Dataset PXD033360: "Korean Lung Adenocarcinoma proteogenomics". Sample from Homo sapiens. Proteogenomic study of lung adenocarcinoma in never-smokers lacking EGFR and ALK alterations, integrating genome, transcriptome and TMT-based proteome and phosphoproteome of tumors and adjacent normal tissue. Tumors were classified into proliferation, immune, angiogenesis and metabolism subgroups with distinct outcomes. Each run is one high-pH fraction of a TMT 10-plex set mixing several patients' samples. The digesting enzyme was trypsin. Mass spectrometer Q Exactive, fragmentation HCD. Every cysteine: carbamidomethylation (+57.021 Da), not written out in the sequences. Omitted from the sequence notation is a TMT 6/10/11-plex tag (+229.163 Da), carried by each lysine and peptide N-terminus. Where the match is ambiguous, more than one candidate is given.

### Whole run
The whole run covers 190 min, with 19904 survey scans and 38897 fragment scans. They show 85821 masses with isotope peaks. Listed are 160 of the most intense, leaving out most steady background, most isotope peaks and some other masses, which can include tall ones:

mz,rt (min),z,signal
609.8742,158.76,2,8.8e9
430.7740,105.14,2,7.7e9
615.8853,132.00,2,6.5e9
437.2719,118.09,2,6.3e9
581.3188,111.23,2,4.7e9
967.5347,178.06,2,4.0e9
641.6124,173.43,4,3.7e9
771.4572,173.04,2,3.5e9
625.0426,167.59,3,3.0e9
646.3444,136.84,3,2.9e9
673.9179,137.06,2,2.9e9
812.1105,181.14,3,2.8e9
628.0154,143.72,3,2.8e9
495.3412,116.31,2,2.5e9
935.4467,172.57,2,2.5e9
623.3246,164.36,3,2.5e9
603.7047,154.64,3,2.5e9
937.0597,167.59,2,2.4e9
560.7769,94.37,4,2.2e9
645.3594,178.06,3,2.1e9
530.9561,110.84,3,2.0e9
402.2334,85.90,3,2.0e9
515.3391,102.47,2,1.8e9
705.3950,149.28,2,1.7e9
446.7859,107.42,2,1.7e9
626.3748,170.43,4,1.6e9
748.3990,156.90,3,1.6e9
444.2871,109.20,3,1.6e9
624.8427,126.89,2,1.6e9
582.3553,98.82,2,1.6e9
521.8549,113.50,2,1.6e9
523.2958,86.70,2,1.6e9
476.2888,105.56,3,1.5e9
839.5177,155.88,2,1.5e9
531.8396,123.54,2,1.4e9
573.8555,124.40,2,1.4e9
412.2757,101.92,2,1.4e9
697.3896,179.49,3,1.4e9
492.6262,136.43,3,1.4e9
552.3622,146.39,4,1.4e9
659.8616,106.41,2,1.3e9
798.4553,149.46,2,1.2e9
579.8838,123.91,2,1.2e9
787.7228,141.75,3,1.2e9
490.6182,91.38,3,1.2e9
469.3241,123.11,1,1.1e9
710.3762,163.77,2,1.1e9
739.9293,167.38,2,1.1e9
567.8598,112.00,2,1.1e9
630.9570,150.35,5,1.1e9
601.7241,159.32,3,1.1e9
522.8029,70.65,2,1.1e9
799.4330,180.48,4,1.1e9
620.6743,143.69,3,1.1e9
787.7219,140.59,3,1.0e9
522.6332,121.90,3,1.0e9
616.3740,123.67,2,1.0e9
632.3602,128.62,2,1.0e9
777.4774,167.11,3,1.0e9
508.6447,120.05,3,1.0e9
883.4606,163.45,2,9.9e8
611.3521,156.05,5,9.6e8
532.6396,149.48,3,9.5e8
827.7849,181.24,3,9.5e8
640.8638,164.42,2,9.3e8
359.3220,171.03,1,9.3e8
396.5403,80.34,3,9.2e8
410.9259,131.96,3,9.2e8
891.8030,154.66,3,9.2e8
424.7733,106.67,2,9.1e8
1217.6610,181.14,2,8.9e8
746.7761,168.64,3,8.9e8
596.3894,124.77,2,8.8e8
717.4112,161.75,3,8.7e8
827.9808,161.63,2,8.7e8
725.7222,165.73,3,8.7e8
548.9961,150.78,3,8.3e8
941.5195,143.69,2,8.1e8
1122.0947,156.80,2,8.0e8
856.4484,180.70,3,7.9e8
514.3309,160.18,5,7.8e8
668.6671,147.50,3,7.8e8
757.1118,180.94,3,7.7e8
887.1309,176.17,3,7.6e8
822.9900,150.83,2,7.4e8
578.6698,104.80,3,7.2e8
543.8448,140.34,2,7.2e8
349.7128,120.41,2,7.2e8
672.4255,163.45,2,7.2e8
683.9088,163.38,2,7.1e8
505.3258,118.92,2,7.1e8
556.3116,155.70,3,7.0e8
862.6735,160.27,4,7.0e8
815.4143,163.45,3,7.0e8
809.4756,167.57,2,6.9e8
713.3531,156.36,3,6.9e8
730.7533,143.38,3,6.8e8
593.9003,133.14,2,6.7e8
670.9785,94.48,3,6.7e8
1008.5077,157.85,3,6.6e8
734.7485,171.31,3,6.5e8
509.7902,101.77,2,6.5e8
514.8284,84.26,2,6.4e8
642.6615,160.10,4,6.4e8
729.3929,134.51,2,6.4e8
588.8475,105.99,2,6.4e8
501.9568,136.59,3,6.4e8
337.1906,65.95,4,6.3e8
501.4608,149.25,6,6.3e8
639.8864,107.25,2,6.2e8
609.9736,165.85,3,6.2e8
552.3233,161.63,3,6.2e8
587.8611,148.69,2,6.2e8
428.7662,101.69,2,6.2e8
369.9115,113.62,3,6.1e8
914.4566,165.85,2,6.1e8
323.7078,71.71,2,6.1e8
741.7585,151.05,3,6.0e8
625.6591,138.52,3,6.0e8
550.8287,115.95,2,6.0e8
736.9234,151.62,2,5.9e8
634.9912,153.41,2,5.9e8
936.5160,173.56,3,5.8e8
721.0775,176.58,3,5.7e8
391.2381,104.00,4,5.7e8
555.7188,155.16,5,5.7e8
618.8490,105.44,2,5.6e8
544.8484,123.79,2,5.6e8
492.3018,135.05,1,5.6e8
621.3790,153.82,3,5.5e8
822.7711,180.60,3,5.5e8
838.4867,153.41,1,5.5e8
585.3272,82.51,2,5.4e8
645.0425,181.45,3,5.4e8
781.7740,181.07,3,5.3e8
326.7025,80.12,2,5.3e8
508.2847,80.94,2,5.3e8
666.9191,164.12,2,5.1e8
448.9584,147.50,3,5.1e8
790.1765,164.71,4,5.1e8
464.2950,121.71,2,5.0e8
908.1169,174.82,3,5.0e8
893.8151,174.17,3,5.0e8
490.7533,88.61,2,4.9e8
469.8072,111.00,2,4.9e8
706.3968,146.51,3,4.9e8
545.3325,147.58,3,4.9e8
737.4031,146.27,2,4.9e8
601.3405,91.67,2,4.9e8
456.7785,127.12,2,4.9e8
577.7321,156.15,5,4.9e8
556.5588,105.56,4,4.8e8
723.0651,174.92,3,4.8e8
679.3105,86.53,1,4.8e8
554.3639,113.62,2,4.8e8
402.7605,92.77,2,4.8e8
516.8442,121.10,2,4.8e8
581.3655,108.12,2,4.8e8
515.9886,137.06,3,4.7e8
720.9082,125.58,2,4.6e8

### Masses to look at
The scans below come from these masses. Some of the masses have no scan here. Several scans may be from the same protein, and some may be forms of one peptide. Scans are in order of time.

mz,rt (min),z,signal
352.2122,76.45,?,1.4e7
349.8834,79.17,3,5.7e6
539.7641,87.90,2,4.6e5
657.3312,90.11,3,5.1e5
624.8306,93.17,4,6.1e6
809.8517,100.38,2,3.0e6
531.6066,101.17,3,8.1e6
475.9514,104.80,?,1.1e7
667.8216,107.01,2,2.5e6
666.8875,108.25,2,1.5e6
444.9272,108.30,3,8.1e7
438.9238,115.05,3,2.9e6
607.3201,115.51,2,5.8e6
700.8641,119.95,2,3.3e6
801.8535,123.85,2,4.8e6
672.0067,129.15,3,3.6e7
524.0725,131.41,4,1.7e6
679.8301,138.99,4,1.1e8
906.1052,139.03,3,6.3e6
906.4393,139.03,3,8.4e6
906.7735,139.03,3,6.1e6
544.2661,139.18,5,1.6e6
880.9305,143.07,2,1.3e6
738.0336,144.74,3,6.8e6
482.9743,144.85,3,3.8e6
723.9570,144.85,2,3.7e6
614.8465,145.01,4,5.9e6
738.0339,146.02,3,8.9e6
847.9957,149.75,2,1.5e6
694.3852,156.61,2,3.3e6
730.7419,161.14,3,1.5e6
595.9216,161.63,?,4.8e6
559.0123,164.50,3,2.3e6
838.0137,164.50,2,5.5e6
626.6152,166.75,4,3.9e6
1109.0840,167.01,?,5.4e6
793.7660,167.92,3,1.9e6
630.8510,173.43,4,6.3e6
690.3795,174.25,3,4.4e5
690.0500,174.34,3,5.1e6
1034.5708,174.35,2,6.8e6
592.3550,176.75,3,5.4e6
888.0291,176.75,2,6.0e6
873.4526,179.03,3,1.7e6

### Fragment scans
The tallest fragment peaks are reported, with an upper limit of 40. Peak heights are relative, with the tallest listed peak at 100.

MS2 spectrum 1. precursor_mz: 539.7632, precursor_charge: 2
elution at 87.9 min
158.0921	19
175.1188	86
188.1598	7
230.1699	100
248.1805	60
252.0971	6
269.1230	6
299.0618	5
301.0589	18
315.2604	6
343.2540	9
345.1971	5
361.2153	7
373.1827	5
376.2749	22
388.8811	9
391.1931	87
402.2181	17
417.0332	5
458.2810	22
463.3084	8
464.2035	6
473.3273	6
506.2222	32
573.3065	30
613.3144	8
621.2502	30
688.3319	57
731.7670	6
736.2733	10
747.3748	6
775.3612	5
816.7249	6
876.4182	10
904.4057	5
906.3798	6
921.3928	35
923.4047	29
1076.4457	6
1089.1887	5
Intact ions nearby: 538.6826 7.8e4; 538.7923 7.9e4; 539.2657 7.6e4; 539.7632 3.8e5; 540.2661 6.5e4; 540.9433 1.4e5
What each peak is: 175.1188: y1, 391.1931: y3, 506.2222: y4, 621.2502: y5, 736.2733: y6, 343.2540: b1, 458.2810: b2, 573.3065: b3, 688.3319: b4, 775.3612: b5, 904.4057: b6, 158.0921: y1-NH3, 373.1827: y3-H2O, 315.2604: a1, 747.3748: a5, 876.4182: a6, 230.1699: tag ion
What it could be:
1) LDDDSER [0.99]

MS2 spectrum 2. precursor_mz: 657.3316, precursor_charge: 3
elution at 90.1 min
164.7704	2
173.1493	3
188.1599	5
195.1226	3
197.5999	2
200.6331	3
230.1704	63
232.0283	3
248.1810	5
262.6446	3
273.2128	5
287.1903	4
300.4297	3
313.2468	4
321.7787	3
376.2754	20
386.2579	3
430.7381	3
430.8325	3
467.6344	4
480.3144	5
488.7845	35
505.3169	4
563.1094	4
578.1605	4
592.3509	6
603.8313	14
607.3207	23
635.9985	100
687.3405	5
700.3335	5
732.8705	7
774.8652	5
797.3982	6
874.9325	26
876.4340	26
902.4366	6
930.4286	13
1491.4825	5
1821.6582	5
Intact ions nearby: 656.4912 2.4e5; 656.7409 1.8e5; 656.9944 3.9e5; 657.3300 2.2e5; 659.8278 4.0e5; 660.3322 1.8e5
What each peak is: 376.2754: y1, 505.3169: y2, 592.3509: y3, 488.7845: y6(2+), 603.8313: y8(2+), 732.8705: y10(2+), 797.3982: y11(2+), 430.7381: y5-NH3(2+), 700.3335: b4-CH4SO, 930.4286: b6-CH4SO, 635.9985: precursor-CH4SO(3+), 230.1704: tag ion
What it could be:
1) M(+15.99)EEETEVRESEK [0.90]

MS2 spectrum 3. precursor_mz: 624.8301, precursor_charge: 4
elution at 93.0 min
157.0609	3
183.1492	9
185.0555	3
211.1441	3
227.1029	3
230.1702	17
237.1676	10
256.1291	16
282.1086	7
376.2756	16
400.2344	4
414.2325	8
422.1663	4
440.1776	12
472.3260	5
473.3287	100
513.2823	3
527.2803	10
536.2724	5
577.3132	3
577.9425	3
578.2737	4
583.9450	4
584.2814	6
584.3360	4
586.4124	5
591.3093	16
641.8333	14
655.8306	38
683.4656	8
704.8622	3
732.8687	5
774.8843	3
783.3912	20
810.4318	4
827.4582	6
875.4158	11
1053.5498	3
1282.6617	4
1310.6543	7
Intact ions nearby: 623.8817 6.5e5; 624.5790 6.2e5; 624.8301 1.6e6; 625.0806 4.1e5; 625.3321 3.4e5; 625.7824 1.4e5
What each peak is: 376.2756: y1, 473.3287: y2, 237.1676: y2(2+), 586.4124: y3, 683.4656: y4, 827.4582: b5, 414.2325: b5(2+), 1053.5498: b7, 527.2803: b7(2+), 591.3093: b8(2+), 1310.6543: b9, 655.8306: b9(2+), 732.8687: b11(2+), 584.3360: b3-NH3, 810.4318: b5-NH3, 1282.6617: a9, 183.1492: internal PL-CO, 211.1441: internal PL, 227.1029: internal PE, 230.1702: tag ion
What it could be:
1) SRQPEPEQEPGM(+15.99)SDPLPK [0.75]
2) SRQPEPEQEP(+15.99)GMSDPLPK [0.15]
Same sequence; the site is what is uncertain.

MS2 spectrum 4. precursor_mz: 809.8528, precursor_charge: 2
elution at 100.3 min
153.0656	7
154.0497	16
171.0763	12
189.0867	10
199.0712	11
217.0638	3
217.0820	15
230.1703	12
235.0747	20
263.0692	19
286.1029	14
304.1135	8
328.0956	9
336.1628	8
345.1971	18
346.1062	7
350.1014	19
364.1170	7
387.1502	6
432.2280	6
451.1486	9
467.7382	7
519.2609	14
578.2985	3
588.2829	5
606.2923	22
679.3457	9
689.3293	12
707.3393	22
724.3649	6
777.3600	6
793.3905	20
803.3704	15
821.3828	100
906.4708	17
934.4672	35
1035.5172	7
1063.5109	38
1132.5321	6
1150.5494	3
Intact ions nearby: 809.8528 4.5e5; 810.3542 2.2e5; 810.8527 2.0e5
What each peak is: 345.1971: b1, 432.2280: b2, 519.2609: b3, 606.2923: b4, 707.3393: b5, 821.3828: b6, 934.4672: b7, 1063.5109: b8, 1150.5494: b9, 189.0867: y2-H2O, 304.1135: y3-H2O, 451.1486: y4-H2O, 588.2829: b4-H2O, 689.3293: b5-H2O, 803.3704: b6-H2O, 1132.5321: b9-H2O, 578.2985: a4, 679.3457: a5, 793.3905: a6, 906.4708: a7, 1035.5172: a8, 199.0712: internal ES-H2O, 217.0638: internal SM(+15.99)-H2O, 217.0820: internal ES, 235.0747: internal SM(+15.99), 263.0692: internal M(+15.99)D, 346.1062: internal ESM(+15.99)-H2O, 350.1014: internal SM(+15.99)D, 364.1170: internal ESM(+15.99), 230.1703: tag ion
What it could be:
1) DSSSTNLESM(+15.99)DTS [0.99]

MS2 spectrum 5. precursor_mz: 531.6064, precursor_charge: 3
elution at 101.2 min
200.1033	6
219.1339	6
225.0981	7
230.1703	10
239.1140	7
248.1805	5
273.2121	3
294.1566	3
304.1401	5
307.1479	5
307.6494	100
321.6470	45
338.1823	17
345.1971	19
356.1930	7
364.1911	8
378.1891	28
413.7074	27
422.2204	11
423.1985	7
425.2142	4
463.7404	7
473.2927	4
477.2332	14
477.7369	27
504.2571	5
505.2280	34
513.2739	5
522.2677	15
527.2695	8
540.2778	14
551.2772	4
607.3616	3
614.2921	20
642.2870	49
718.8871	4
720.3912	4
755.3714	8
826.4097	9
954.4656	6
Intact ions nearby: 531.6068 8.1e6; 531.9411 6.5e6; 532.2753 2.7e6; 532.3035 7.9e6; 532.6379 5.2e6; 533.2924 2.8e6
What each peak is: 219.1339: y2, 356.1930: y3, 540.2778: y5, 345.1971: b1, 505.2280: b2, 642.2870: b3, 321.6470: b3(2+), 755.3714: b4, 378.1891: b4(2+), 826.4097: b5, 413.7074: b5(2+), 954.4656: b6, 477.7369: b6(2+), 527.2695: b7(2+), 338.1823: y3-H2O, 425.2142: y4-H2O, 522.2677: y5-H2O, 477.2332: a2, 614.2921: a3, 200.1033: internal AQ, 225.0981: internal SH, 239.1140: internal HT, 423.1985: internal PSHT, 230.1703: tag ion
What it could be:
1) DCHLAQVPSHTV [0.99]

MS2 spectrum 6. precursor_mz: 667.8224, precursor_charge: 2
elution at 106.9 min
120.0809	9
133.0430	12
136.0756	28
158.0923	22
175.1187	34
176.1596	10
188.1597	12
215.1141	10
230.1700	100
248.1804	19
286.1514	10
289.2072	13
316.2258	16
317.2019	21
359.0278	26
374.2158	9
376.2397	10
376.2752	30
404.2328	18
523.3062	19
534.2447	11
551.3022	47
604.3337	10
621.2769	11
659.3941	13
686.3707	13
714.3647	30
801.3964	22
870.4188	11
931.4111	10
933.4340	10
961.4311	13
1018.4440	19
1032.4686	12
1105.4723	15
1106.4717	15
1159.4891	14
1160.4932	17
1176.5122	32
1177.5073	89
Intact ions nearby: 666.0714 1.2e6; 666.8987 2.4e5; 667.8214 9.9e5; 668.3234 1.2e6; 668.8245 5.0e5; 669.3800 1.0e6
What each peak is: 175.1187: y1, 374.2158: y4, 534.2447: y5, 621.2769: y6, 931.4111: y8, 1018.4440: y9, 317.2019: b1, 404.2328: b2, 551.3022: b3, 714.3647: b4, 801.3964: b5, 961.4311: b6, 1032.4686: b7, 158.0923: y1-NH3, 215.1141: y2-NH3, 286.1514: y3-NH3, 289.2072: a1, 376.2397: a2, 523.3062: a3, 686.3707: a4, 933.4340: a6, 120.0809: Imm-F, 133.0430: Imm-C(cam), 136.0756: Imm-Y, 230.1700: tag ion
What it could be:
1) SSFYSCAAGR [0.99]

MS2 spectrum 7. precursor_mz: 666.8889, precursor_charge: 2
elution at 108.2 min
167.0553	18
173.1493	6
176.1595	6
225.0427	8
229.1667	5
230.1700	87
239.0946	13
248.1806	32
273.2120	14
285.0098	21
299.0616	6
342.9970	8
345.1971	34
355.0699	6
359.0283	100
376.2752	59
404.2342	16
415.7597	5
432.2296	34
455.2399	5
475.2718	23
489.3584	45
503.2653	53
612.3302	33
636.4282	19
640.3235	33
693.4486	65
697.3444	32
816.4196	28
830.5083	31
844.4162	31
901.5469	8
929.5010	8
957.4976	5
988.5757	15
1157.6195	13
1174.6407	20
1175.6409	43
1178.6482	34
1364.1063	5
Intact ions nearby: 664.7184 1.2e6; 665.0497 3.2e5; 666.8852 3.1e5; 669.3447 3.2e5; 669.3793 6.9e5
What each peak is: 376.2752: y1, 489.3584: y2, 636.4282: y3, 693.4486: y4, 830.5083: y5, 415.7597: y5(2+), 901.5469: y6, 988.5757: y7, 345.1971: b1, 432.2296: b2, 503.2653: b3, 640.3235: b4, 697.3444: b5, 844.4162: b6, 957.4976: b7, 404.2342: a2, 475.2718: a3, 612.3302: a4, 816.4196: a6, 929.5010: a7, 455.2399: internal HGFL, 230.1700: tag ion
What it could be:
1) DSAHGFLK [0.99]

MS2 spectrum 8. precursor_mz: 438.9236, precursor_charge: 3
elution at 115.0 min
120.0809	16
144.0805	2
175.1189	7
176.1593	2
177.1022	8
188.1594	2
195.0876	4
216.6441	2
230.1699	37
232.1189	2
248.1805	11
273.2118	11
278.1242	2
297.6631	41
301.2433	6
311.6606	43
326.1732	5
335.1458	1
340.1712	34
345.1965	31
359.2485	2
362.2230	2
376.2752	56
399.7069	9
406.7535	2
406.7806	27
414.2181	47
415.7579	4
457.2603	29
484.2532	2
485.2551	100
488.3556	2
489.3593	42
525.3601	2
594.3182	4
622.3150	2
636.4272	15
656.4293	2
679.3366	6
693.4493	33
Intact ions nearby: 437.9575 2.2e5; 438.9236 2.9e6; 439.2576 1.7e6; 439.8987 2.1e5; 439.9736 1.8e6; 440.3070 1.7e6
Against scan 7, this peptide measures about 18.01 Da lighter. The peaks in common include that scan's b1, y1, y2, y3, y4 and y5(2+). Shifted by that mass: scan 7's b2 to 414.2181, b3 to 485.2551, b4 to 622.3150, b5 to 679.3366.
What each peak is: 376.2752: y1, 489.3593: y2, 636.4272: y3, 693.4493: y4, 415.7579: y5(2+), 345.1965: b1, 414.2181: b2, 485.2551: b3, 622.3150: b4, 311.6606: b4(2+), 679.3366: b5, 340.1712: b5(2+), 359.2485: y1-NH3, 457.2603: a3, 594.3182: a4, 195.0876: internal HG, 278.1242: internal S(-18.01)AH, 335.1458: internal S(-18.01)AHG, 120.0809: Imm-F, 230.1699: tag ion
What it could be:
1) DS(-18.01)AHGFLK [0.90]

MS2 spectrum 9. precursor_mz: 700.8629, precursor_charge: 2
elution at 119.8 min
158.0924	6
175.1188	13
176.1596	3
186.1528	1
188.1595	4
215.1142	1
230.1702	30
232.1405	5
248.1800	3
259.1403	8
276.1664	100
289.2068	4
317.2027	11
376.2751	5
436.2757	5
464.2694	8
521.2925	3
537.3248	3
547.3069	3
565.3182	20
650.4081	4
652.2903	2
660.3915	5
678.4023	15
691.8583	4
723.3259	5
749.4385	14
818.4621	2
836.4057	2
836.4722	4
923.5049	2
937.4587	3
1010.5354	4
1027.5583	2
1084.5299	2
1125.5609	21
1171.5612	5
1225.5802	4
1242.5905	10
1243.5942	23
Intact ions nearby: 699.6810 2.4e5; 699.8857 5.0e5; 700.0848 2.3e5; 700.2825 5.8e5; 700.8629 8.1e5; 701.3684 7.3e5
What each peak is: 175.1188: y1, 276.1664: y2, 652.2903: y6, 723.3259: y7, 836.4057: y8, 937.4587: y9, 1084.5299: y10, 317.2027: b1, 464.2694: b2, 565.3182: b3, 678.4023: b4, 749.4385: b5, 836.4722: b6, 923.5049: b7, 1010.5354: b8, 1125.5609: b9, 158.0924: y1-NH3, 259.1403: y2-NH3, 547.3069: b3-H2O, 660.3915: b4-H2O, 818.4621: b6-H2O, 289.2068: a1, 436.2757: a2, 537.3248: a3, 650.4081: a4, 691.8583: precursor-H2O(2+), 230.1702: tag ion
What it could be:
1) SFTLASSSDTR [0.99]

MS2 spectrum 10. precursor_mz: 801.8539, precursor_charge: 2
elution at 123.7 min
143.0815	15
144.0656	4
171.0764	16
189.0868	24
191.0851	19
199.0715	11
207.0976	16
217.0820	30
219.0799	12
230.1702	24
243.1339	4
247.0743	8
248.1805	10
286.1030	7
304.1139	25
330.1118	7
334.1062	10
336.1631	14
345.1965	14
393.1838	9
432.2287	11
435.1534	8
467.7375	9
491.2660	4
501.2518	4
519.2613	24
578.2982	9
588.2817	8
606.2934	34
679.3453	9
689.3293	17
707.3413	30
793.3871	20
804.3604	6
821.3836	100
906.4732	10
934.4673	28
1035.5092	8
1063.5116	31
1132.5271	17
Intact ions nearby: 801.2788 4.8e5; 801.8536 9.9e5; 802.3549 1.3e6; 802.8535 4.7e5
Against scan 4, this peptide measures about 16.00 Da lighter. The peaks in common include scan 4's b1, b2, b3, b4, b5, b6, b7 and b8.
What each peak is: 207.0976: y2, 345.1965: b1, 432.2287: b2, 519.2613: b3, 606.2934: b4, 707.3413: b5, 821.3836: b6, 934.4673: b7, 1063.5116: b8, 189.0868: y2-H2O, 304.1139: y3-H2O, 435.1534: y4-H2O, 501.2518: b3-H2O, 588.2817: b4-H2O, 689.3293: b5-H2O, 804.3604: b6-NH3, 1132.5271: b9-H2O, 491.2660: a3, 578.2982: a4, 679.3453: a5, 793.3871: a6, 906.4732: a7, 1035.5092: a8, 191.0851: internal SM-CO, 199.0715: internal ES-H2O, 217.0820: internal ES, 219.0799: internal SM, 243.1339: internal LE, 247.0743: internal MD, 334.1062: internal SMD, 230.1702: tag ion
What it could be:
1) DSSSTNLESMDTS [0.99]

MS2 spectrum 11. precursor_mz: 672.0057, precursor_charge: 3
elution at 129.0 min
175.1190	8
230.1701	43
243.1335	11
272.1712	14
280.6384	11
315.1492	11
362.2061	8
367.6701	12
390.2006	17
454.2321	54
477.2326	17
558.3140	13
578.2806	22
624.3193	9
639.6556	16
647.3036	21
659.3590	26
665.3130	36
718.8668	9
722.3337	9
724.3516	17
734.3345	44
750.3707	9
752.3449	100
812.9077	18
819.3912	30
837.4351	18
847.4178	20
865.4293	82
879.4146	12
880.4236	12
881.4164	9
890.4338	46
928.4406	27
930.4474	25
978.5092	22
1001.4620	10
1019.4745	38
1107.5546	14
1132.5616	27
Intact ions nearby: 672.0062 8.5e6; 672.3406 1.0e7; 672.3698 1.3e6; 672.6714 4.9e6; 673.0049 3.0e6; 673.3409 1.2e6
What each peak is: 272.1712: y2, 454.2321: y7(2+), 718.8668: y12(2+), 812.9077: y14(2+), 390.2006: b1, 477.2326: b2, 578.2806: b3, 665.3130: b4, 752.3449: b5, 865.4293: b6, 978.5092: b7, 1107.5546: b8, 558.3140: y4-NH3, 659.3590: y5-NH3, 819.3912: y6-NH3, 890.4338: y7-NH3, 1019.4745: y8-NH3, 1132.5616: y9-NH3, 647.3036: b4-H2O, 734.3345: b5-H2O, 847.4178: b6-H2O, 362.2061: a1, 724.3516: a5, 837.4351: a6, 243.1335: internal LE, 230.1701: tag ion
What it could be:
1) CSTSSLLEACTFRRP [0.99]

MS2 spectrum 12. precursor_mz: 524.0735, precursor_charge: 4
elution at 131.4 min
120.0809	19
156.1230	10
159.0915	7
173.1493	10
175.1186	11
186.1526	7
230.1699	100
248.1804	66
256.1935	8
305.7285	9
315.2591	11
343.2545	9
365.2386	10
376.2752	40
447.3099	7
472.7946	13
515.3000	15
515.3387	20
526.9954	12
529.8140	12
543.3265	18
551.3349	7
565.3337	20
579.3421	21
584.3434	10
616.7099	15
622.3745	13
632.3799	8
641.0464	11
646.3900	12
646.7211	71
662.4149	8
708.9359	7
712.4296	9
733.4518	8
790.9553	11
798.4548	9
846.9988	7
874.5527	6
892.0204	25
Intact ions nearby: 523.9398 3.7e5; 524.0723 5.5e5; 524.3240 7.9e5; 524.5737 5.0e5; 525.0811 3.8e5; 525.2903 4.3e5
What each peak is: 376.2752: y1, 526.9954: y10(3+), 584.3434: y12(3+), 343.2545: b1, 515.3000: b3, 529.8140: b6(2+), 565.3337: b7(2+), 662.4149: y3-NH3, 733.4518: y4-NH3, 315.2591: a1, 120.0809: Imm-F, 230.1699: tag ion
What it could be:
1) IGDKEGALTAFRK [0.90]

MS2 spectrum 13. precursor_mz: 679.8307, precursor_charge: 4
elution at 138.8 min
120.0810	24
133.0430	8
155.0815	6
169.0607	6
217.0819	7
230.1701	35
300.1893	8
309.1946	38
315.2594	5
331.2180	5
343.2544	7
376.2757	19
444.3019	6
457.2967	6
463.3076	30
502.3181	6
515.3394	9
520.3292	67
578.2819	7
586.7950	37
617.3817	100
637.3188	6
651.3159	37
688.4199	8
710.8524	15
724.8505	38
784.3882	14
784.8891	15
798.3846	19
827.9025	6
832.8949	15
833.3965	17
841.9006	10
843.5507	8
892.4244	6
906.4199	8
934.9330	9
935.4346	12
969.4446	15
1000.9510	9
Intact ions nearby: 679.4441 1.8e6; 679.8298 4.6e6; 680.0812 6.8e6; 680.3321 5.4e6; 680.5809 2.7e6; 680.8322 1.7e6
What each peak is: 376.2757: y1, 463.3076: y2, 520.3292: y3, 617.3817: y4, 309.1946: y4(2+), 688.4199: y5, 343.2544: b1, 457.2967: b2, 586.7950: b7(2+), 651.3159: b8(2+), 724.8505: b9(2+), 798.3846: b10(2+), 841.9006: b11(2+), 906.4199: b12(2+), 934.9330: b13(2+), 502.3181: y3-H2O, 300.1893: y4-H2O(2+), 578.2819: b7-NH3(2+), 832.8949: b11-H2O(2+), 315.2594: a1, 155.0815: internal PG, 217.0819: internal SE, 120.0810: Imm-F, 133.0430: Imm-C(cam), 230.1701: tag ion, 833.3965: b11-H2O(2+) isotope, 935.4346: b13(2+) isotope
What it could be:
1) INHCRFDEFFSEGCAPGSK [0.99]

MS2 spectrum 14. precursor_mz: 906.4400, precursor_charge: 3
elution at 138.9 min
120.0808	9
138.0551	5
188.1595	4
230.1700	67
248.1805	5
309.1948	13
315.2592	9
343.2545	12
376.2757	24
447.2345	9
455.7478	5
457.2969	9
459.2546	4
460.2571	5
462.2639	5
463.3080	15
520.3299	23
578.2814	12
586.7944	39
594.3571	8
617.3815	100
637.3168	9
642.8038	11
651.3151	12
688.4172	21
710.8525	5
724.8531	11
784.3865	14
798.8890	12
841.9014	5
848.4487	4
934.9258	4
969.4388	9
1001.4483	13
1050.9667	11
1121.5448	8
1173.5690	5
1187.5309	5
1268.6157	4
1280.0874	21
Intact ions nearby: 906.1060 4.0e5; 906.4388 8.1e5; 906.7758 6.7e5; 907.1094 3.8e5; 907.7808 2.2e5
What each peak is: 376.2757: y1, 463.3080: y2, 520.3299: y3, 617.3815: y4, 309.1948: y4(2+), 688.4172: y5, 848.4487: y6, 1121.5448: y9, 1268.6157: y10, 1187.5309: y18(2+), 343.2545: b1, 457.2969: b2, 594.3571: b3, 455.7478: b5(2+), 586.7944: b7(2+), 651.3151: b8(2+), 724.8531: b9(2+), 841.9014: b11(2+), 934.9258: b13(2+), 447.2345: b5-NH3(2+), 578.2814: b7-NH3(2+), 642.8038: b8-NH3(2+), 315.2592: a1, 120.0808: Imm-F, 230.1700: tag ion
What it could be:
1) INHCRFDEFFSEGCAPGSK picked at isotope +1 [0.99]

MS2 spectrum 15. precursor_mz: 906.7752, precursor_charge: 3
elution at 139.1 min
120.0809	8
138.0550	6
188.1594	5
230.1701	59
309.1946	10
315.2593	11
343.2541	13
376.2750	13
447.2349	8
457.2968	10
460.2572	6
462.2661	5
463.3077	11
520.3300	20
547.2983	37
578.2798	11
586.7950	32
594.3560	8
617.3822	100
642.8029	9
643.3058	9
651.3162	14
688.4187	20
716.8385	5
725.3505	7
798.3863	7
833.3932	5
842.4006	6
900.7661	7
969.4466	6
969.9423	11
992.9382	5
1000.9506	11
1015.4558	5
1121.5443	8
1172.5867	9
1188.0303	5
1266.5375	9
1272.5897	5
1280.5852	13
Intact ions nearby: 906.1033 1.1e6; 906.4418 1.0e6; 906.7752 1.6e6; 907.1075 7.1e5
What each peak is: 376.2750: y1, 463.3077: y2, 520.3300: y3, 617.3822: y4, 309.1946: y4(2+), 688.4187: y5, 1121.5443: y9, 343.2541: b1, 457.2968: b2, 594.3560: b3, 1172.5867: b7, 586.7950: b7(2+), 651.3162: b8(2+), 798.3863: b10(2+), 447.2349: b5-NH3(2+), 578.2798: b7-NH3(2+), 642.8029: b8-NH3(2+), 833.3932: b11-NH3(2+), 315.2593: a1, 120.0809: Imm-F, 230.1701: tag ion, 643.3058: b8-NH3(2+) isotope
What it could be:
1) INHCRFDEFFSEGCAPGSK picked at isotope +2 [0.99]

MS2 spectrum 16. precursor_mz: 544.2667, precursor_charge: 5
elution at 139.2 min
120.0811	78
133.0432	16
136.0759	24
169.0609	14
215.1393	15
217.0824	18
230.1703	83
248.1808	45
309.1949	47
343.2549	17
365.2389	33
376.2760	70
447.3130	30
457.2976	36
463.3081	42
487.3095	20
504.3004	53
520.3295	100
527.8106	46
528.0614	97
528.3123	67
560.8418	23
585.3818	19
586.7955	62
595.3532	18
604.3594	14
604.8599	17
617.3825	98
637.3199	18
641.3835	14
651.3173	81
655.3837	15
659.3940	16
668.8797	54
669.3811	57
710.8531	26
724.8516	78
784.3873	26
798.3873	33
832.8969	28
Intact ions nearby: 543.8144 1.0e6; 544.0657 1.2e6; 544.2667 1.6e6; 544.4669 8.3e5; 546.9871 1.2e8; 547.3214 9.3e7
What each peak is: 376.2760: y1, 463.3081: y2, 520.3295: y3, 617.3825: y4, 309.1949: y4(2+), 343.2549: b1, 457.2976: b2, 586.7955: b7(2+), 651.3173: b8(2+), 724.8516: b9(2+), 798.3873: b10(2+), 832.8969: b11-H2O(2+), 217.0824: internal SE, 120.0811: Imm-F, 133.0432: Imm-C(cam), 230.1703: tag ion
What it could be:
1) INHCRFDEFFSEGCAPGSK picked at isotope +1 [0.99]

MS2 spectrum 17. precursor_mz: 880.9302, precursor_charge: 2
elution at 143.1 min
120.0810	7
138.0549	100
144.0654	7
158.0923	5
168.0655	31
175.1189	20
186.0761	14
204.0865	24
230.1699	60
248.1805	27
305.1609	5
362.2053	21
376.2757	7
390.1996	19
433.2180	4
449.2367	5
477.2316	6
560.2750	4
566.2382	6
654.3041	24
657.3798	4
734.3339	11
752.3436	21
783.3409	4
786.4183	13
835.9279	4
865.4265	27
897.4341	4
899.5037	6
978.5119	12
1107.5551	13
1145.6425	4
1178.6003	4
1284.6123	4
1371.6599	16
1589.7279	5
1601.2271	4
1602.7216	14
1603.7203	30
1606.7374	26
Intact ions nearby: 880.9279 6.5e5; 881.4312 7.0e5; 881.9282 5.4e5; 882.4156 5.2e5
Compared with scan 11, this peptide measures about 253.15 Da lighter. Shared peaks include scan 11's b1, b2, b5, b6, b7 and b8.
What each peak is: 175.1189: y1, 654.3041: y5, 783.3409: y6, 1284.6123: y11, 1371.6599: y12, 390.1996: b1, 477.2316: b2, 752.3436: b5, 865.4265: b6, 978.5119: b7, 1107.5551: b8, 1178.6003: b9, 158.0923: y1-NH3, 305.1609: y2-NH3, 566.2382: y4-NH3, 560.2750: b3-H2O, 734.3339: b5-H2O, 362.2053: a1, 449.2367: a2, 120.0810: Imm-F, 230.1699: tag ion
What it could be:
1) CSTSSLLEACTFR [0.99]

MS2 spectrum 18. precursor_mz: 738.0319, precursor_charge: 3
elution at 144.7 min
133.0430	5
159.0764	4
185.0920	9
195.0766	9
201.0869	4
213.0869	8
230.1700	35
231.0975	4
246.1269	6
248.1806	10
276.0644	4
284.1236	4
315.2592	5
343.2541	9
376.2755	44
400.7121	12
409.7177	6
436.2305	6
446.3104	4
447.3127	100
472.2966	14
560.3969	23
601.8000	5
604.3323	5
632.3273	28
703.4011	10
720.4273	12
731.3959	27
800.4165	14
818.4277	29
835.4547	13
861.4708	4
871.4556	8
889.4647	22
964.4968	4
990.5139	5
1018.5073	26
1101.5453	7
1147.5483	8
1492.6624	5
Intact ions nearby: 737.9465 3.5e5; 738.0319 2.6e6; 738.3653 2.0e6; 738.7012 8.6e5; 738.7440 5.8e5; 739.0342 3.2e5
What each peak is: 376.2755: y1, 447.3127: y2, 560.3969: y3, 720.4273: y4, 835.4547: y5, 964.4968: y6, 343.2541: b1, 472.2966: b2, 632.3273: b3, 731.3959: b4, 818.4277: b5, 889.4647: b6, 1018.5073: b7, 1147.5483: b8, 1492.6624: b11, 703.4011: y4-NH3, 409.7177: y5-NH3(2+), 800.4165: b5-H2O, 871.4556: b6-H2O, 315.2592: a1, 604.3323: a3, 861.4708: a6, 990.5139: a7, 159.0764: internal SA, 201.0869: internal AE, 213.0869: internal T(+27.99)T-H2O, 231.0975: internal T(+27.99)T, 276.0644: internal DC, 133.0430: Imm-C(cam), 230.1700: tag ion
What it could be:
1) IECVSAET(+27.99)TEDCIAK [0.55]
2) IECVSAETT(+27.99)EDCIAK [0.35]
Same sequence; the site is what is uncertain.

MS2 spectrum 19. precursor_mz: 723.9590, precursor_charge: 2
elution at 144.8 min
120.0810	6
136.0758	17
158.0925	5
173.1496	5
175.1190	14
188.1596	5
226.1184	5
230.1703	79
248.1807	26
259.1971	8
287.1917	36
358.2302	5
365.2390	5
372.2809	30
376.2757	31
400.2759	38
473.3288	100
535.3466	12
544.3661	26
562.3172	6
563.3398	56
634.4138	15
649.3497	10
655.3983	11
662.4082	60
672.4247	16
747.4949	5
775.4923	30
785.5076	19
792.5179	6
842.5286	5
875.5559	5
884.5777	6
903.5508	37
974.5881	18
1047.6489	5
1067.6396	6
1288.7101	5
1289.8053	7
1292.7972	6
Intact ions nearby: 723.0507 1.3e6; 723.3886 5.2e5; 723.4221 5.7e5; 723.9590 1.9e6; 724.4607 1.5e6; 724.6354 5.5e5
What each peak is: 376.2757: y1, 473.3288: y2, 544.3661: y3, 672.4247: y4, 785.5076: y5, 884.5777: y6, 1047.6489: y7, 287.1917: b1, 400.2759: b2, 563.3398: b3, 662.4082: b4, 775.4923: b5, 903.5508: b6, 974.5881: b7, 655.3983: y4-NH3, 259.1971: a1, 372.2809: a2, 535.3466: a3, 634.4138: a4, 747.4949: a5, 875.5559: a6, 136.0758: Imm-Y, 230.1703: tag ion
What it could be:
1) GIYVIQAPK [0.99]

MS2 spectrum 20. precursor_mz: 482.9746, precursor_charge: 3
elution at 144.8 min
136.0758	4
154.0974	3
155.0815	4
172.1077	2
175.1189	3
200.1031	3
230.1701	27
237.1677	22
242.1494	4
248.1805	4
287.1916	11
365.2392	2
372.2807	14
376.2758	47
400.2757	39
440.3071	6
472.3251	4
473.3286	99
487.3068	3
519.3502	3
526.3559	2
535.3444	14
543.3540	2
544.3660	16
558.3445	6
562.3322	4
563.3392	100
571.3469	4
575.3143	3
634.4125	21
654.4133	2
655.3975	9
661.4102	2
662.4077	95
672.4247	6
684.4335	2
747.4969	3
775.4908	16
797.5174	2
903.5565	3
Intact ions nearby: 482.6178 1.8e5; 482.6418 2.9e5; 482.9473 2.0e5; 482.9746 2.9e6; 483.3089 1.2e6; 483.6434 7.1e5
Same neutral mass as scan 19, in a different charge state and at about the same time. Recurring here: scan 19's b3, b4, b5, b6, y1, y2, y3 and y4.
What each peak is: 376.2758: y1, 473.3286: y2, 237.1677: y2(2+), 544.3660: y3, 672.4247: y4, 287.1916: b1, 400.2757: b2, 563.3392: b3, 662.4077: b4, 775.4908: b5, 903.5565: b6, 526.3559: y3-H2O, 654.4133: y4-H2O, 655.3975: y4-NH3, 372.2807: a2, 535.3444: a3, 634.4125: a4, 747.4969: a5, 172.1077: internal QA-CO, 200.1031: internal QA, 242.1494: internal IQ, 136.0758: Imm-Y, 230.1701: tag ion
What it could be:
1) GIYVIQAPK [0.99]

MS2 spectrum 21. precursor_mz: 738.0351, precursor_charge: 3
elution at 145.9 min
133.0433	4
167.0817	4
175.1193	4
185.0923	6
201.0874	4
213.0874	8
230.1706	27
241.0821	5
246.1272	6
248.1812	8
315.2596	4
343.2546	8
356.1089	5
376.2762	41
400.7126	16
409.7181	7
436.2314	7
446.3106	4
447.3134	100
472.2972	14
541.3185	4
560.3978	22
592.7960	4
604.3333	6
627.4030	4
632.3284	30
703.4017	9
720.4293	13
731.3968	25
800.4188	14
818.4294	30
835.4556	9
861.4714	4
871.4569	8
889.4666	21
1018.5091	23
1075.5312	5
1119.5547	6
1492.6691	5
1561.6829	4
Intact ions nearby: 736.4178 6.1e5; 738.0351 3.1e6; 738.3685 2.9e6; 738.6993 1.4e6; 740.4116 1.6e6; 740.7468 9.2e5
What each peak is: 376.2762: y1, 447.3134: y2, 560.3978: y3, 720.4293: y4, 835.4556: y5, 343.2546: b1, 472.2972: b2, 632.3284: b3, 731.3968: b4, 818.4294: b5, 889.4666: b6, 1018.5091: b7, 1119.5547: b8, 1492.6691: b11, 703.4017: y4-NH3, 409.7181: y5-NH3(2+), 1075.5312: y7-H2O, 800.4188: b5-H2O, 871.4569: b6-H2O, 315.2596: a1, 604.3333: a3, 861.4714: a6, 201.0874: internal AE, 133.0433: Imm-C(cam), 230.1706: tag ion
What it could be:
1) IECVSAETT(+27.99)EDCIAK [0.85]
2) none of these [0.15]

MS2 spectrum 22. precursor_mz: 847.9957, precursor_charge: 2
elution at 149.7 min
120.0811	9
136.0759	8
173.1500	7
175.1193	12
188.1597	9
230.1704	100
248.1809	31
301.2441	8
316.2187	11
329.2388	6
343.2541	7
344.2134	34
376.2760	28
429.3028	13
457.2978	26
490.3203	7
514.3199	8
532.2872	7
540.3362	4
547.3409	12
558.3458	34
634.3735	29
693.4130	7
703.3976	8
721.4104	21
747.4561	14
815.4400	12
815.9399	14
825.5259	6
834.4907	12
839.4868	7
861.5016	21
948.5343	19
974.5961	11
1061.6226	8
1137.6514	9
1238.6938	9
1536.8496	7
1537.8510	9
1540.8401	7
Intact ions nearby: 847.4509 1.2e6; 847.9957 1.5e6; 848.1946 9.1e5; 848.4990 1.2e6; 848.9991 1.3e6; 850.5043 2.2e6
What each peak is: 376.2760: y1, 490.3203: y2, 547.3409: y3, 634.3735: y4, 747.4561: y5, 861.5016: y6, 1137.6514: y8, 1238.6938: y9, 344.2134: b1, 457.2978: b2, 558.3458: b3, 721.4104: b4, 834.4907: b5, 948.5343: b6, 1061.6226: b7, 540.3362: b3-H2O, 703.3976: b4-H2O, 316.2187: a1, 429.3028: a2, 693.4130: a4, 839.4868: precursor-NH3(2+), 136.0759: Imm-Y, 230.1704: tag ion
What it could be:
1) NLTYLNLSGNK [0.99]

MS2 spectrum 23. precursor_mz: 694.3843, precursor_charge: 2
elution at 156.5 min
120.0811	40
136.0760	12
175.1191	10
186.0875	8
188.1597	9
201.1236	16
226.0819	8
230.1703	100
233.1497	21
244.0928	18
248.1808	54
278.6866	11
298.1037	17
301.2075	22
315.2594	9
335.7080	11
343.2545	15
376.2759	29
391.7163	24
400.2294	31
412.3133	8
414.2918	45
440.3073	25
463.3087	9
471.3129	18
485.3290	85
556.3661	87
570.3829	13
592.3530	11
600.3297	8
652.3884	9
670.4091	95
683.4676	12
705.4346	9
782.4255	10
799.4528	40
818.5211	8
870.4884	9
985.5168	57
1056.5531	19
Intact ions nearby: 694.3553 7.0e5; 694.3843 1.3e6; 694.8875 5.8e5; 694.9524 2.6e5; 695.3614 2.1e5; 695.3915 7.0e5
What each peak is: 233.1497: y2, 301.2075: b1, 414.2918: b2, 485.3290: b3, 556.3661: b4, 670.4091: b5, 799.4528: b6, 870.4884: b7, 985.5168: b8, 1056.5531: b9, 782.4255: b6-NH3, 186.0875: internal AN, 201.1236: internal VT, 226.0819: internal NE-H2O, 244.0928: internal NE, 230.1703: tag ion
What it could be:
1) AIAANEADAVTL [0.99]

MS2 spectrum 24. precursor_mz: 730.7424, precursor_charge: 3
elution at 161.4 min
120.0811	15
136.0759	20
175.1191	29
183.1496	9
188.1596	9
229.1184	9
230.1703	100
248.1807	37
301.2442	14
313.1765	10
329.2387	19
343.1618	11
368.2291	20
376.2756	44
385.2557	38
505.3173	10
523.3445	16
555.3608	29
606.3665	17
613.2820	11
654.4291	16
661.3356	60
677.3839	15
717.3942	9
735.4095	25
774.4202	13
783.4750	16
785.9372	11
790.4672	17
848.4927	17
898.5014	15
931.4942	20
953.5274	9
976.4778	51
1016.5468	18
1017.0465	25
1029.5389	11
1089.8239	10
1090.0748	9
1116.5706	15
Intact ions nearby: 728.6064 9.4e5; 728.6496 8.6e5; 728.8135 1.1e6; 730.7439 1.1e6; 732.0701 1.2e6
What each peak is: 376.2756: y1, 523.3445: y2, 785.9372: y11(2+), 931.4942: y13(2+), 329.2387: b1, 677.3839: b4, 790.4672: b5, 953.5274: b6, 301.2442: a1, 120.0811: Imm-F, 136.0759: Imm-Y, 230.1703: tag ion
What it could be:
1) VYQGLYCVAIRDFK [0.99]

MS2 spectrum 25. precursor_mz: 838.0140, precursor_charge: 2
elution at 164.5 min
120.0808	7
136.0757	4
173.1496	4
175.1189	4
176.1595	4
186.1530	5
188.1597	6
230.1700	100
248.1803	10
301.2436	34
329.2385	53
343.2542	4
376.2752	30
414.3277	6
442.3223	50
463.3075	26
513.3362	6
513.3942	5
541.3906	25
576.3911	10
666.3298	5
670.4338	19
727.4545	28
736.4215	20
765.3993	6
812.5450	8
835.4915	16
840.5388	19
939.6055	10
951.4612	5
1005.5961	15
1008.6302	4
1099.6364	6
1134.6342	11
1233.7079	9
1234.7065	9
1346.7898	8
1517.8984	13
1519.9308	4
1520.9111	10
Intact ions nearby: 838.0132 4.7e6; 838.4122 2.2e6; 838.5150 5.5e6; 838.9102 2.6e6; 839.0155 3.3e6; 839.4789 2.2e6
What each peak is: 376.2752: y1, 463.3075: y2, 576.3911: y3, 736.4215: y4, 835.4915: y5, 1005.5961: y7, 1134.6342: y8, 1233.7079: y9, 1346.7898: y10, 329.2385: b1, 442.3223: b2, 541.3906: b3, 670.4338: b4, 727.4545: b5, 840.5388: b6, 939.6055: b7, 1099.6364: b8, 301.2436: a1, 414.3277: a2, 513.3942: a3, 812.5450: a6, 230.1700: tag ion, 1234.7065: y9 isotope
What it could be:
1) VLVEGIVCISK [0.99]

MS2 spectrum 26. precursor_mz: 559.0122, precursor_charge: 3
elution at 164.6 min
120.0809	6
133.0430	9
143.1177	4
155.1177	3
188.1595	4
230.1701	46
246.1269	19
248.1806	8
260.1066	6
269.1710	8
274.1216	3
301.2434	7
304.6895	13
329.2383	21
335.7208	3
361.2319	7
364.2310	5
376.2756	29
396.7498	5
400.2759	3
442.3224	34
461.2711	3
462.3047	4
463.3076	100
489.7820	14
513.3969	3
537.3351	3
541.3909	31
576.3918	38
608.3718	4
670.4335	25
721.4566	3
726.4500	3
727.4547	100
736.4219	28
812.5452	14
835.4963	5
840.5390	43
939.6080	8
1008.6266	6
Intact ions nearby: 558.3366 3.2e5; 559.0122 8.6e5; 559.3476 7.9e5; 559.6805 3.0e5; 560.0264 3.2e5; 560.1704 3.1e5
Same neutral mass as scan 25, in a different charge state and at about the same time. Shared peaks include scan 25's b5, b6, b7, y1, y2, y3, y4 and y5.
What each peak is: 376.2756: y1, 463.3076: y2, 576.3918: y3, 736.4219: y4, 835.4963: y5, 329.2383: b1, 442.3224: b2, 541.3909: b3, 670.4335: b4, 727.4547: b5, 840.5390: b6, 939.6080: b7, 301.2434: a1, 513.3969: a3, 812.5452: a6, 246.1269: internal CI-CO, 260.1066: internal VC, 274.1216: internal CI, 133.0430: Imm-C(cam), 230.1701: tag ion
What it could be:
1) VLVEGIVCISK [0.99]

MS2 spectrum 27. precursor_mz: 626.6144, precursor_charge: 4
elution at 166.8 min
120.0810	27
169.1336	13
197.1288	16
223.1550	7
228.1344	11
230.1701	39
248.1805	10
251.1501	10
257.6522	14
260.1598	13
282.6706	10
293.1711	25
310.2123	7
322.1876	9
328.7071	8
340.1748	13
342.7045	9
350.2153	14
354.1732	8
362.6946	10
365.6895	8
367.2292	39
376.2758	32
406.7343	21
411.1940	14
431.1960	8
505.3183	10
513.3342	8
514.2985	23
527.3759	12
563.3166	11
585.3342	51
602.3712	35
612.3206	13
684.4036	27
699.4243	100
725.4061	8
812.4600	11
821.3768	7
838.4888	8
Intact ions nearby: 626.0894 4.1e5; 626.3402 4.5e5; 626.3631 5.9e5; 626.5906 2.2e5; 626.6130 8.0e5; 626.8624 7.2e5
What each peak is: 376.2758: y1, 505.3183: y2, 602.3712: y3, 699.4243: y4, 350.2153: y4(2+), 367.2292: b1, 514.2985: b2, 257.6522: b2(2+), 585.3342: b3, 293.1711: b3(2+), 684.4036: b4, 342.7045: b4(2+), 812.4600: b5, 406.7343: b5(2+), 563.3166: b8(2+), 223.1550: internal LH-CO, 228.1344: internal VQ, 251.1501: internal LH, 322.1876: internal ALH, 431.1960: internal DMLA, 120.0810: Imm-F, 230.1701: tag ion
What it could be:
1) HFAVQVVDMLALHLPPEK picked at isotope +1 [0.99]

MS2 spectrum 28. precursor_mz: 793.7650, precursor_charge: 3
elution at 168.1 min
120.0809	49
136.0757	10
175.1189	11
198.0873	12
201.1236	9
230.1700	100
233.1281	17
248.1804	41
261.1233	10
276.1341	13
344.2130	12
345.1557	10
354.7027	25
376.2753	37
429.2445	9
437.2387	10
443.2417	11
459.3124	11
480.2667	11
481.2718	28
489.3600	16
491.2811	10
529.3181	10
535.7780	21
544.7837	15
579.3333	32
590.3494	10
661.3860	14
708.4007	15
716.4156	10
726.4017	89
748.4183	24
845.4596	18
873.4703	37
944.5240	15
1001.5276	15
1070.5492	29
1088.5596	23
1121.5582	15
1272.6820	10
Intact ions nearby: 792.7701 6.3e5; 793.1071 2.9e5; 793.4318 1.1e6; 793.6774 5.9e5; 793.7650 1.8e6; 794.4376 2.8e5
What each peak is: 376.2753: y1, 480.2667: b2, 579.3333: b3, 726.4017: b4, 873.4703: b5, 1001.5276: b6, 1088.5596: b7, 1272.6820: b9, 459.3124: y2-CH4SO, 716.4156: y4-CH4SO, 845.4596: y5-CH4SO, 944.5240: y6-CH4SO, 1070.5492: b7-H2O, 201.1236: internal SL, 276.1341: internal FQ, 120.0809: Imm-F, 136.0757: Imm-Y, 230.1700: tag ion
What it could be:
1) YSVFFQSLAVVEQEM(+15.99)K [0.90]

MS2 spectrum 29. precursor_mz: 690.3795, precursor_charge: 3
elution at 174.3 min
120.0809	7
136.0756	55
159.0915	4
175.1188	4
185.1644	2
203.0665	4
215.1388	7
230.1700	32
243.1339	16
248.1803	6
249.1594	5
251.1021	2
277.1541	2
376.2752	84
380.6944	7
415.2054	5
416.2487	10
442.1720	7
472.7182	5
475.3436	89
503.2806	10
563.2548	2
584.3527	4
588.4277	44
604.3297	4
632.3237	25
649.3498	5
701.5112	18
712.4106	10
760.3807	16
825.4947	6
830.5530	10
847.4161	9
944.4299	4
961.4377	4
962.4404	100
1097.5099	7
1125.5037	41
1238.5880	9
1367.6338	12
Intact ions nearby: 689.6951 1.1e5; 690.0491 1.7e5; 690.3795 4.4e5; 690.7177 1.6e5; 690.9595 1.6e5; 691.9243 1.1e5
What each peak is: 376.2752: y1, 475.3436: y2, 588.4277: y3, 701.5112: y4, 830.5530: y5, 416.2487: b1, 503.2806: b2, 632.3237: b3, 760.3807: b4, 847.4161: b5, 962.4404: b6, 1125.5037: b7, 1238.5880: b8, 1367.6338: b9, 944.4299: b6-H2O, 604.3297: a3, 1097.5099: a7, 203.0665: internal SD, 215.1388: internal LE-CO, 243.1339: internal LE, 249.1594: internal YL-CO, 277.1541: internal YL, 136.0756: Imm-Y, 159.0915: Imm-W, 230.1700: tag ion
What it could be:
1) WSEQSDYLELLVK picked at isotope +1 [0.90]

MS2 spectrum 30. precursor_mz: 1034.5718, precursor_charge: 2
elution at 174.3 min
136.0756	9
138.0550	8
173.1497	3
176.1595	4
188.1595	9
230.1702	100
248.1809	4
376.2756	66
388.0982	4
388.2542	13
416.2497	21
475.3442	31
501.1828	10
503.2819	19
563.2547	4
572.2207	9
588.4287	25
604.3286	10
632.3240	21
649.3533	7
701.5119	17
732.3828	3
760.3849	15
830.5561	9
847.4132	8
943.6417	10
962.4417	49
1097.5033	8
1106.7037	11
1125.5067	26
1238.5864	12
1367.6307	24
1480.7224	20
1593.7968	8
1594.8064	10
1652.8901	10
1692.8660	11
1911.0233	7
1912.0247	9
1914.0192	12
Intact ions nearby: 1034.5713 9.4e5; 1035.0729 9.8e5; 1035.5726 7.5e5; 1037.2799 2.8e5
What each peak is: 376.2756: y1, 475.3442: y2, 588.4287: y3, 701.5119: y4, 830.5561: y5, 943.6417: y6, 1106.7037: y7, 1652.8901: y12, 416.2497: b1, 503.2819: b2, 632.3240: b3, 760.3849: b4, 847.4132: b5, 962.4417: b6, 1125.5067: b7, 1238.5864: b8, 1367.6307: b9, 1480.7224: b10, 1593.7968: b11, 1692.8660: b12, 388.2542: a1, 604.3286: a3, 732.3828: a4, 1097.5033: a7, 136.0756: Imm-Y, 230.1702: tag ion, 1594.8064: b11 isotope
What it could be:
1) WSEQSDYLELLVK [0.99]

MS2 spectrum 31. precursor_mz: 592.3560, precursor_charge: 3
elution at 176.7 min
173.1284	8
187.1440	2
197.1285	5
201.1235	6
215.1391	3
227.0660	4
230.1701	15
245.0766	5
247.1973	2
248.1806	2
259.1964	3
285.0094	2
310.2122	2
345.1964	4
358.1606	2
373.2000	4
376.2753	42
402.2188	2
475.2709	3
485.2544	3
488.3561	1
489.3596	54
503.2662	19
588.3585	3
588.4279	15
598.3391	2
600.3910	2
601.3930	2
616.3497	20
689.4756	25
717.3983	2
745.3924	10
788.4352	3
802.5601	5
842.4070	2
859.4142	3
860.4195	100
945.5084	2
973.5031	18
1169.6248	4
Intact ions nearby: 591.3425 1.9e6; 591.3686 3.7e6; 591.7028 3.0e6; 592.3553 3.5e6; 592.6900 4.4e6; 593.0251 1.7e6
What each peak is: 376.2753: y1, 489.3596: y2, 588.4279: y3, 689.4756: y4, 802.5601: y5, 345.1964: b1, 402.2188: b2, 503.2662: b3, 616.3497: b4, 745.3924: b5, 860.4195: b6, 973.5031: b7, 485.2544: b3-H2O, 598.3391: b4-H2O, 842.4070: b6-H2O, 1169.6248: b9-H2O, 475.2709: a3, 588.3585: a4, 717.3983: a5, 945.5084: a7, 173.1284: internal TV-CO, 187.1440: internal TI-CO, 197.1285: internal TI-H2O, 201.1235: internal TV, 215.1391: internal TI, 227.0660: internal ED-H2O, 245.0766: internal ED, 358.1606: internal IED, 230.1701: tag ion
What it could be:
1) DGTIEDIITVLK [0.99]

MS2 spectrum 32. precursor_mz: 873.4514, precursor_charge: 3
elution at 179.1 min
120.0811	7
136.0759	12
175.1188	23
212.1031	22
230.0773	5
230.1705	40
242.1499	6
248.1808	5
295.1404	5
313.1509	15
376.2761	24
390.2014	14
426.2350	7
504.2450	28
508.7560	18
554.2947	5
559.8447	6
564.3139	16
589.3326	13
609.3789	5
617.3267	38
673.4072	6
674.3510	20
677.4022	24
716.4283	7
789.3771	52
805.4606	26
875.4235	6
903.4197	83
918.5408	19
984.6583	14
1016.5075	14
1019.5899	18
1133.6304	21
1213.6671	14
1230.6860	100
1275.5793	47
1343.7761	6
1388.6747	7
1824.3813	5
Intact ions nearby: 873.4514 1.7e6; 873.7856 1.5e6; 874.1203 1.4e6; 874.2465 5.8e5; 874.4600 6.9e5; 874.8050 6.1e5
What each peak is: 175.1188: y1, 564.3139: y4, 677.4022: y5, 805.4606: y6, 918.5408: y7, 1019.5899: y8, 1133.6304: y9, 1230.6860: y10, 1343.7761: y11, 390.2014: b1, 504.2450: b2, 617.3267: b3, 674.3510: b4, 789.3771: b5, 903.4197: b6, 1016.5075: b7, 1275.5793: b10, 1388.6747: b11, 1213.6671: y10-NH3, 589.3326: a3, 875.4235: a6, 212.1031: internal PN, 230.0773: internal DN, 242.1499: internal LQ, 295.1404: internal PNT-H2O, 313.1509: internal PNT, 426.2350: internal LPNT, 554.2947: internal PNTLQ, 120.0811: Imm-F, 230.1705: tag ion
What it could be:
1) CNLGDNLGSDLPNTLQIFLER [0.99]

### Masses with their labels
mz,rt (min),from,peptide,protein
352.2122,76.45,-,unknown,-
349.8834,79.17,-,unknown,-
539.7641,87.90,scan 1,LDDDSER,CAND1
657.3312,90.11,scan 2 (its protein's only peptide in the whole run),M(+15.99)EEETEVRESEK,PNN (rests on one peptide)
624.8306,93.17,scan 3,SRQPEPEQEPGM(+15.99)SDPLPK (site uncertain),SFTPB
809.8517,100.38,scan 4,DSSSTNLESM(+15.99)DTS,CAND1
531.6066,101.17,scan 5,DCHLAQVPSHTV,TF
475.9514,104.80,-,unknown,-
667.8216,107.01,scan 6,SSFYSCAAGR,CHIT1
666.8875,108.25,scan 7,DSAHGFLK,TF
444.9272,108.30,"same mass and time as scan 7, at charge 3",DSAHGFLK,TF
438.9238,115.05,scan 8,DS(-18.01)AHGFLK,TF
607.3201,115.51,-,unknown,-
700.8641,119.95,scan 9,SFTLASSSDTR,CHIT1
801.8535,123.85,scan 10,DSSSTNLESMDTS,CAND1
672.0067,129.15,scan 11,CSTSSLLEACTFRRP,TF
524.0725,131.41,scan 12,IGDKEGALTAFRK,PSMD6
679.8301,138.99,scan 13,INHCRFDEFFSEGCAPGSK,TF
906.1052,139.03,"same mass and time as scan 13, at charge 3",INHCRFDEFFSEGCAPGSK,TF
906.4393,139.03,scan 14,INHCRFDEFFSEGCAPGSK picked at isotope +1,TF
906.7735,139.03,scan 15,INHCRFDEFFSEGCAPGSK picked at isotope +2,TF
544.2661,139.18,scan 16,INHCRFDEFFSEGCAPGSK picked at isotope +1,TF
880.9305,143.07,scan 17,CSTSSLLEACTFR,TF
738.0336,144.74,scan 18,IECVSAET(+27.99)TEDCIAK (site uncertain),TF
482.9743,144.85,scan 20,GIYVIQAPK,RNF213
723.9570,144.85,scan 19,GIYVIQAPK,RNF213
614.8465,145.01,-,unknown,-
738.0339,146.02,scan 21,IECVSAETT(+27.99)EDCIAK,TF
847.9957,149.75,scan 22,NLTYLNLSGNK,ANP32E
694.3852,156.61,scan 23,AIAANEADAVTL,TF
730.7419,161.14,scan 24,VYQGLYCVAIRDFK,PSMD6
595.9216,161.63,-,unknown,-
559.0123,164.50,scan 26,VLVEGIVCISK,RNF213
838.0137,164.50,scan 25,VLVEGIVCISK,RNF213
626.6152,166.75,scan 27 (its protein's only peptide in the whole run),HFAVQVVDMLALHLPPEK picked at isotope +1,IPO4 (rests on one peptide)
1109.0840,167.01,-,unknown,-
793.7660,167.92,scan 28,YSVFFQSLAVVEQEM(+15.99)K,PSMD6
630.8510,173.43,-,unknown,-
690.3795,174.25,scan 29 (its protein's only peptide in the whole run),WSEQSDYLELLVK picked at isotope +1,LAIR1 (rests on one peptide)
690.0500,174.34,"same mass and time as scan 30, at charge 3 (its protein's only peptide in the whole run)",WSEQSDYLELLVK,LAIR1 (rests on one peptide)
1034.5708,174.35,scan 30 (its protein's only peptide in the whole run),WSEQSDYLELLVK,LAIR1 (rests on one peptide)
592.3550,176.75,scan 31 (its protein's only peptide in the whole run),DGTIEDIITVLK,FMNL3 (rests on one peptide)
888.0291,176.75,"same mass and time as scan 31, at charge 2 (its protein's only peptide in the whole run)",DGTIEDIITVLK,FMNL3 (rests on one peptide)
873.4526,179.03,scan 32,CNLGDNLGSDLPNTLQIFLER,CAND1

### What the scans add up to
- Scans 1, 4, 10 and 32: 3 peptides of Cullin-associated NEDD8-dissociated protein 1 (CAND1, Q86VP6). These scans cover residues 41-47, 598-618 and 1218-1230 of its 1230 residues.
- Scans 5, 7, 8, 11, 13, 14, 15, 16, 17, 18, 21 and 23: 7 peptides of Serotransferrin (TF, P02787). These scans cover residues 70-81, 259-270, 316-323, 385-399, 490-508 and 684-698 of its 698 residues.
- Scans 6 and 9: 2 peptides of Chitotriosidase-1 (CHIT1, Q13231). These scans cover residues 270-280 and 435-444 of its 466 residues.
- Scans 12, 24 and 28: 3 peptides of 26S proteasome non-ATPase regulatory subunit 6 (PSMD6, Q15008). These scans cover residues 114-126, 182-195 and 268-283 of its 389 residues.
- Scans 19, 20, 25 and 26: 2 peptides of E3 ubiquitin-protein ligase RNF213 (RNF213, Q63HN8). These scans cover residues 431-441 and 1544-1552 of its 5207 residues.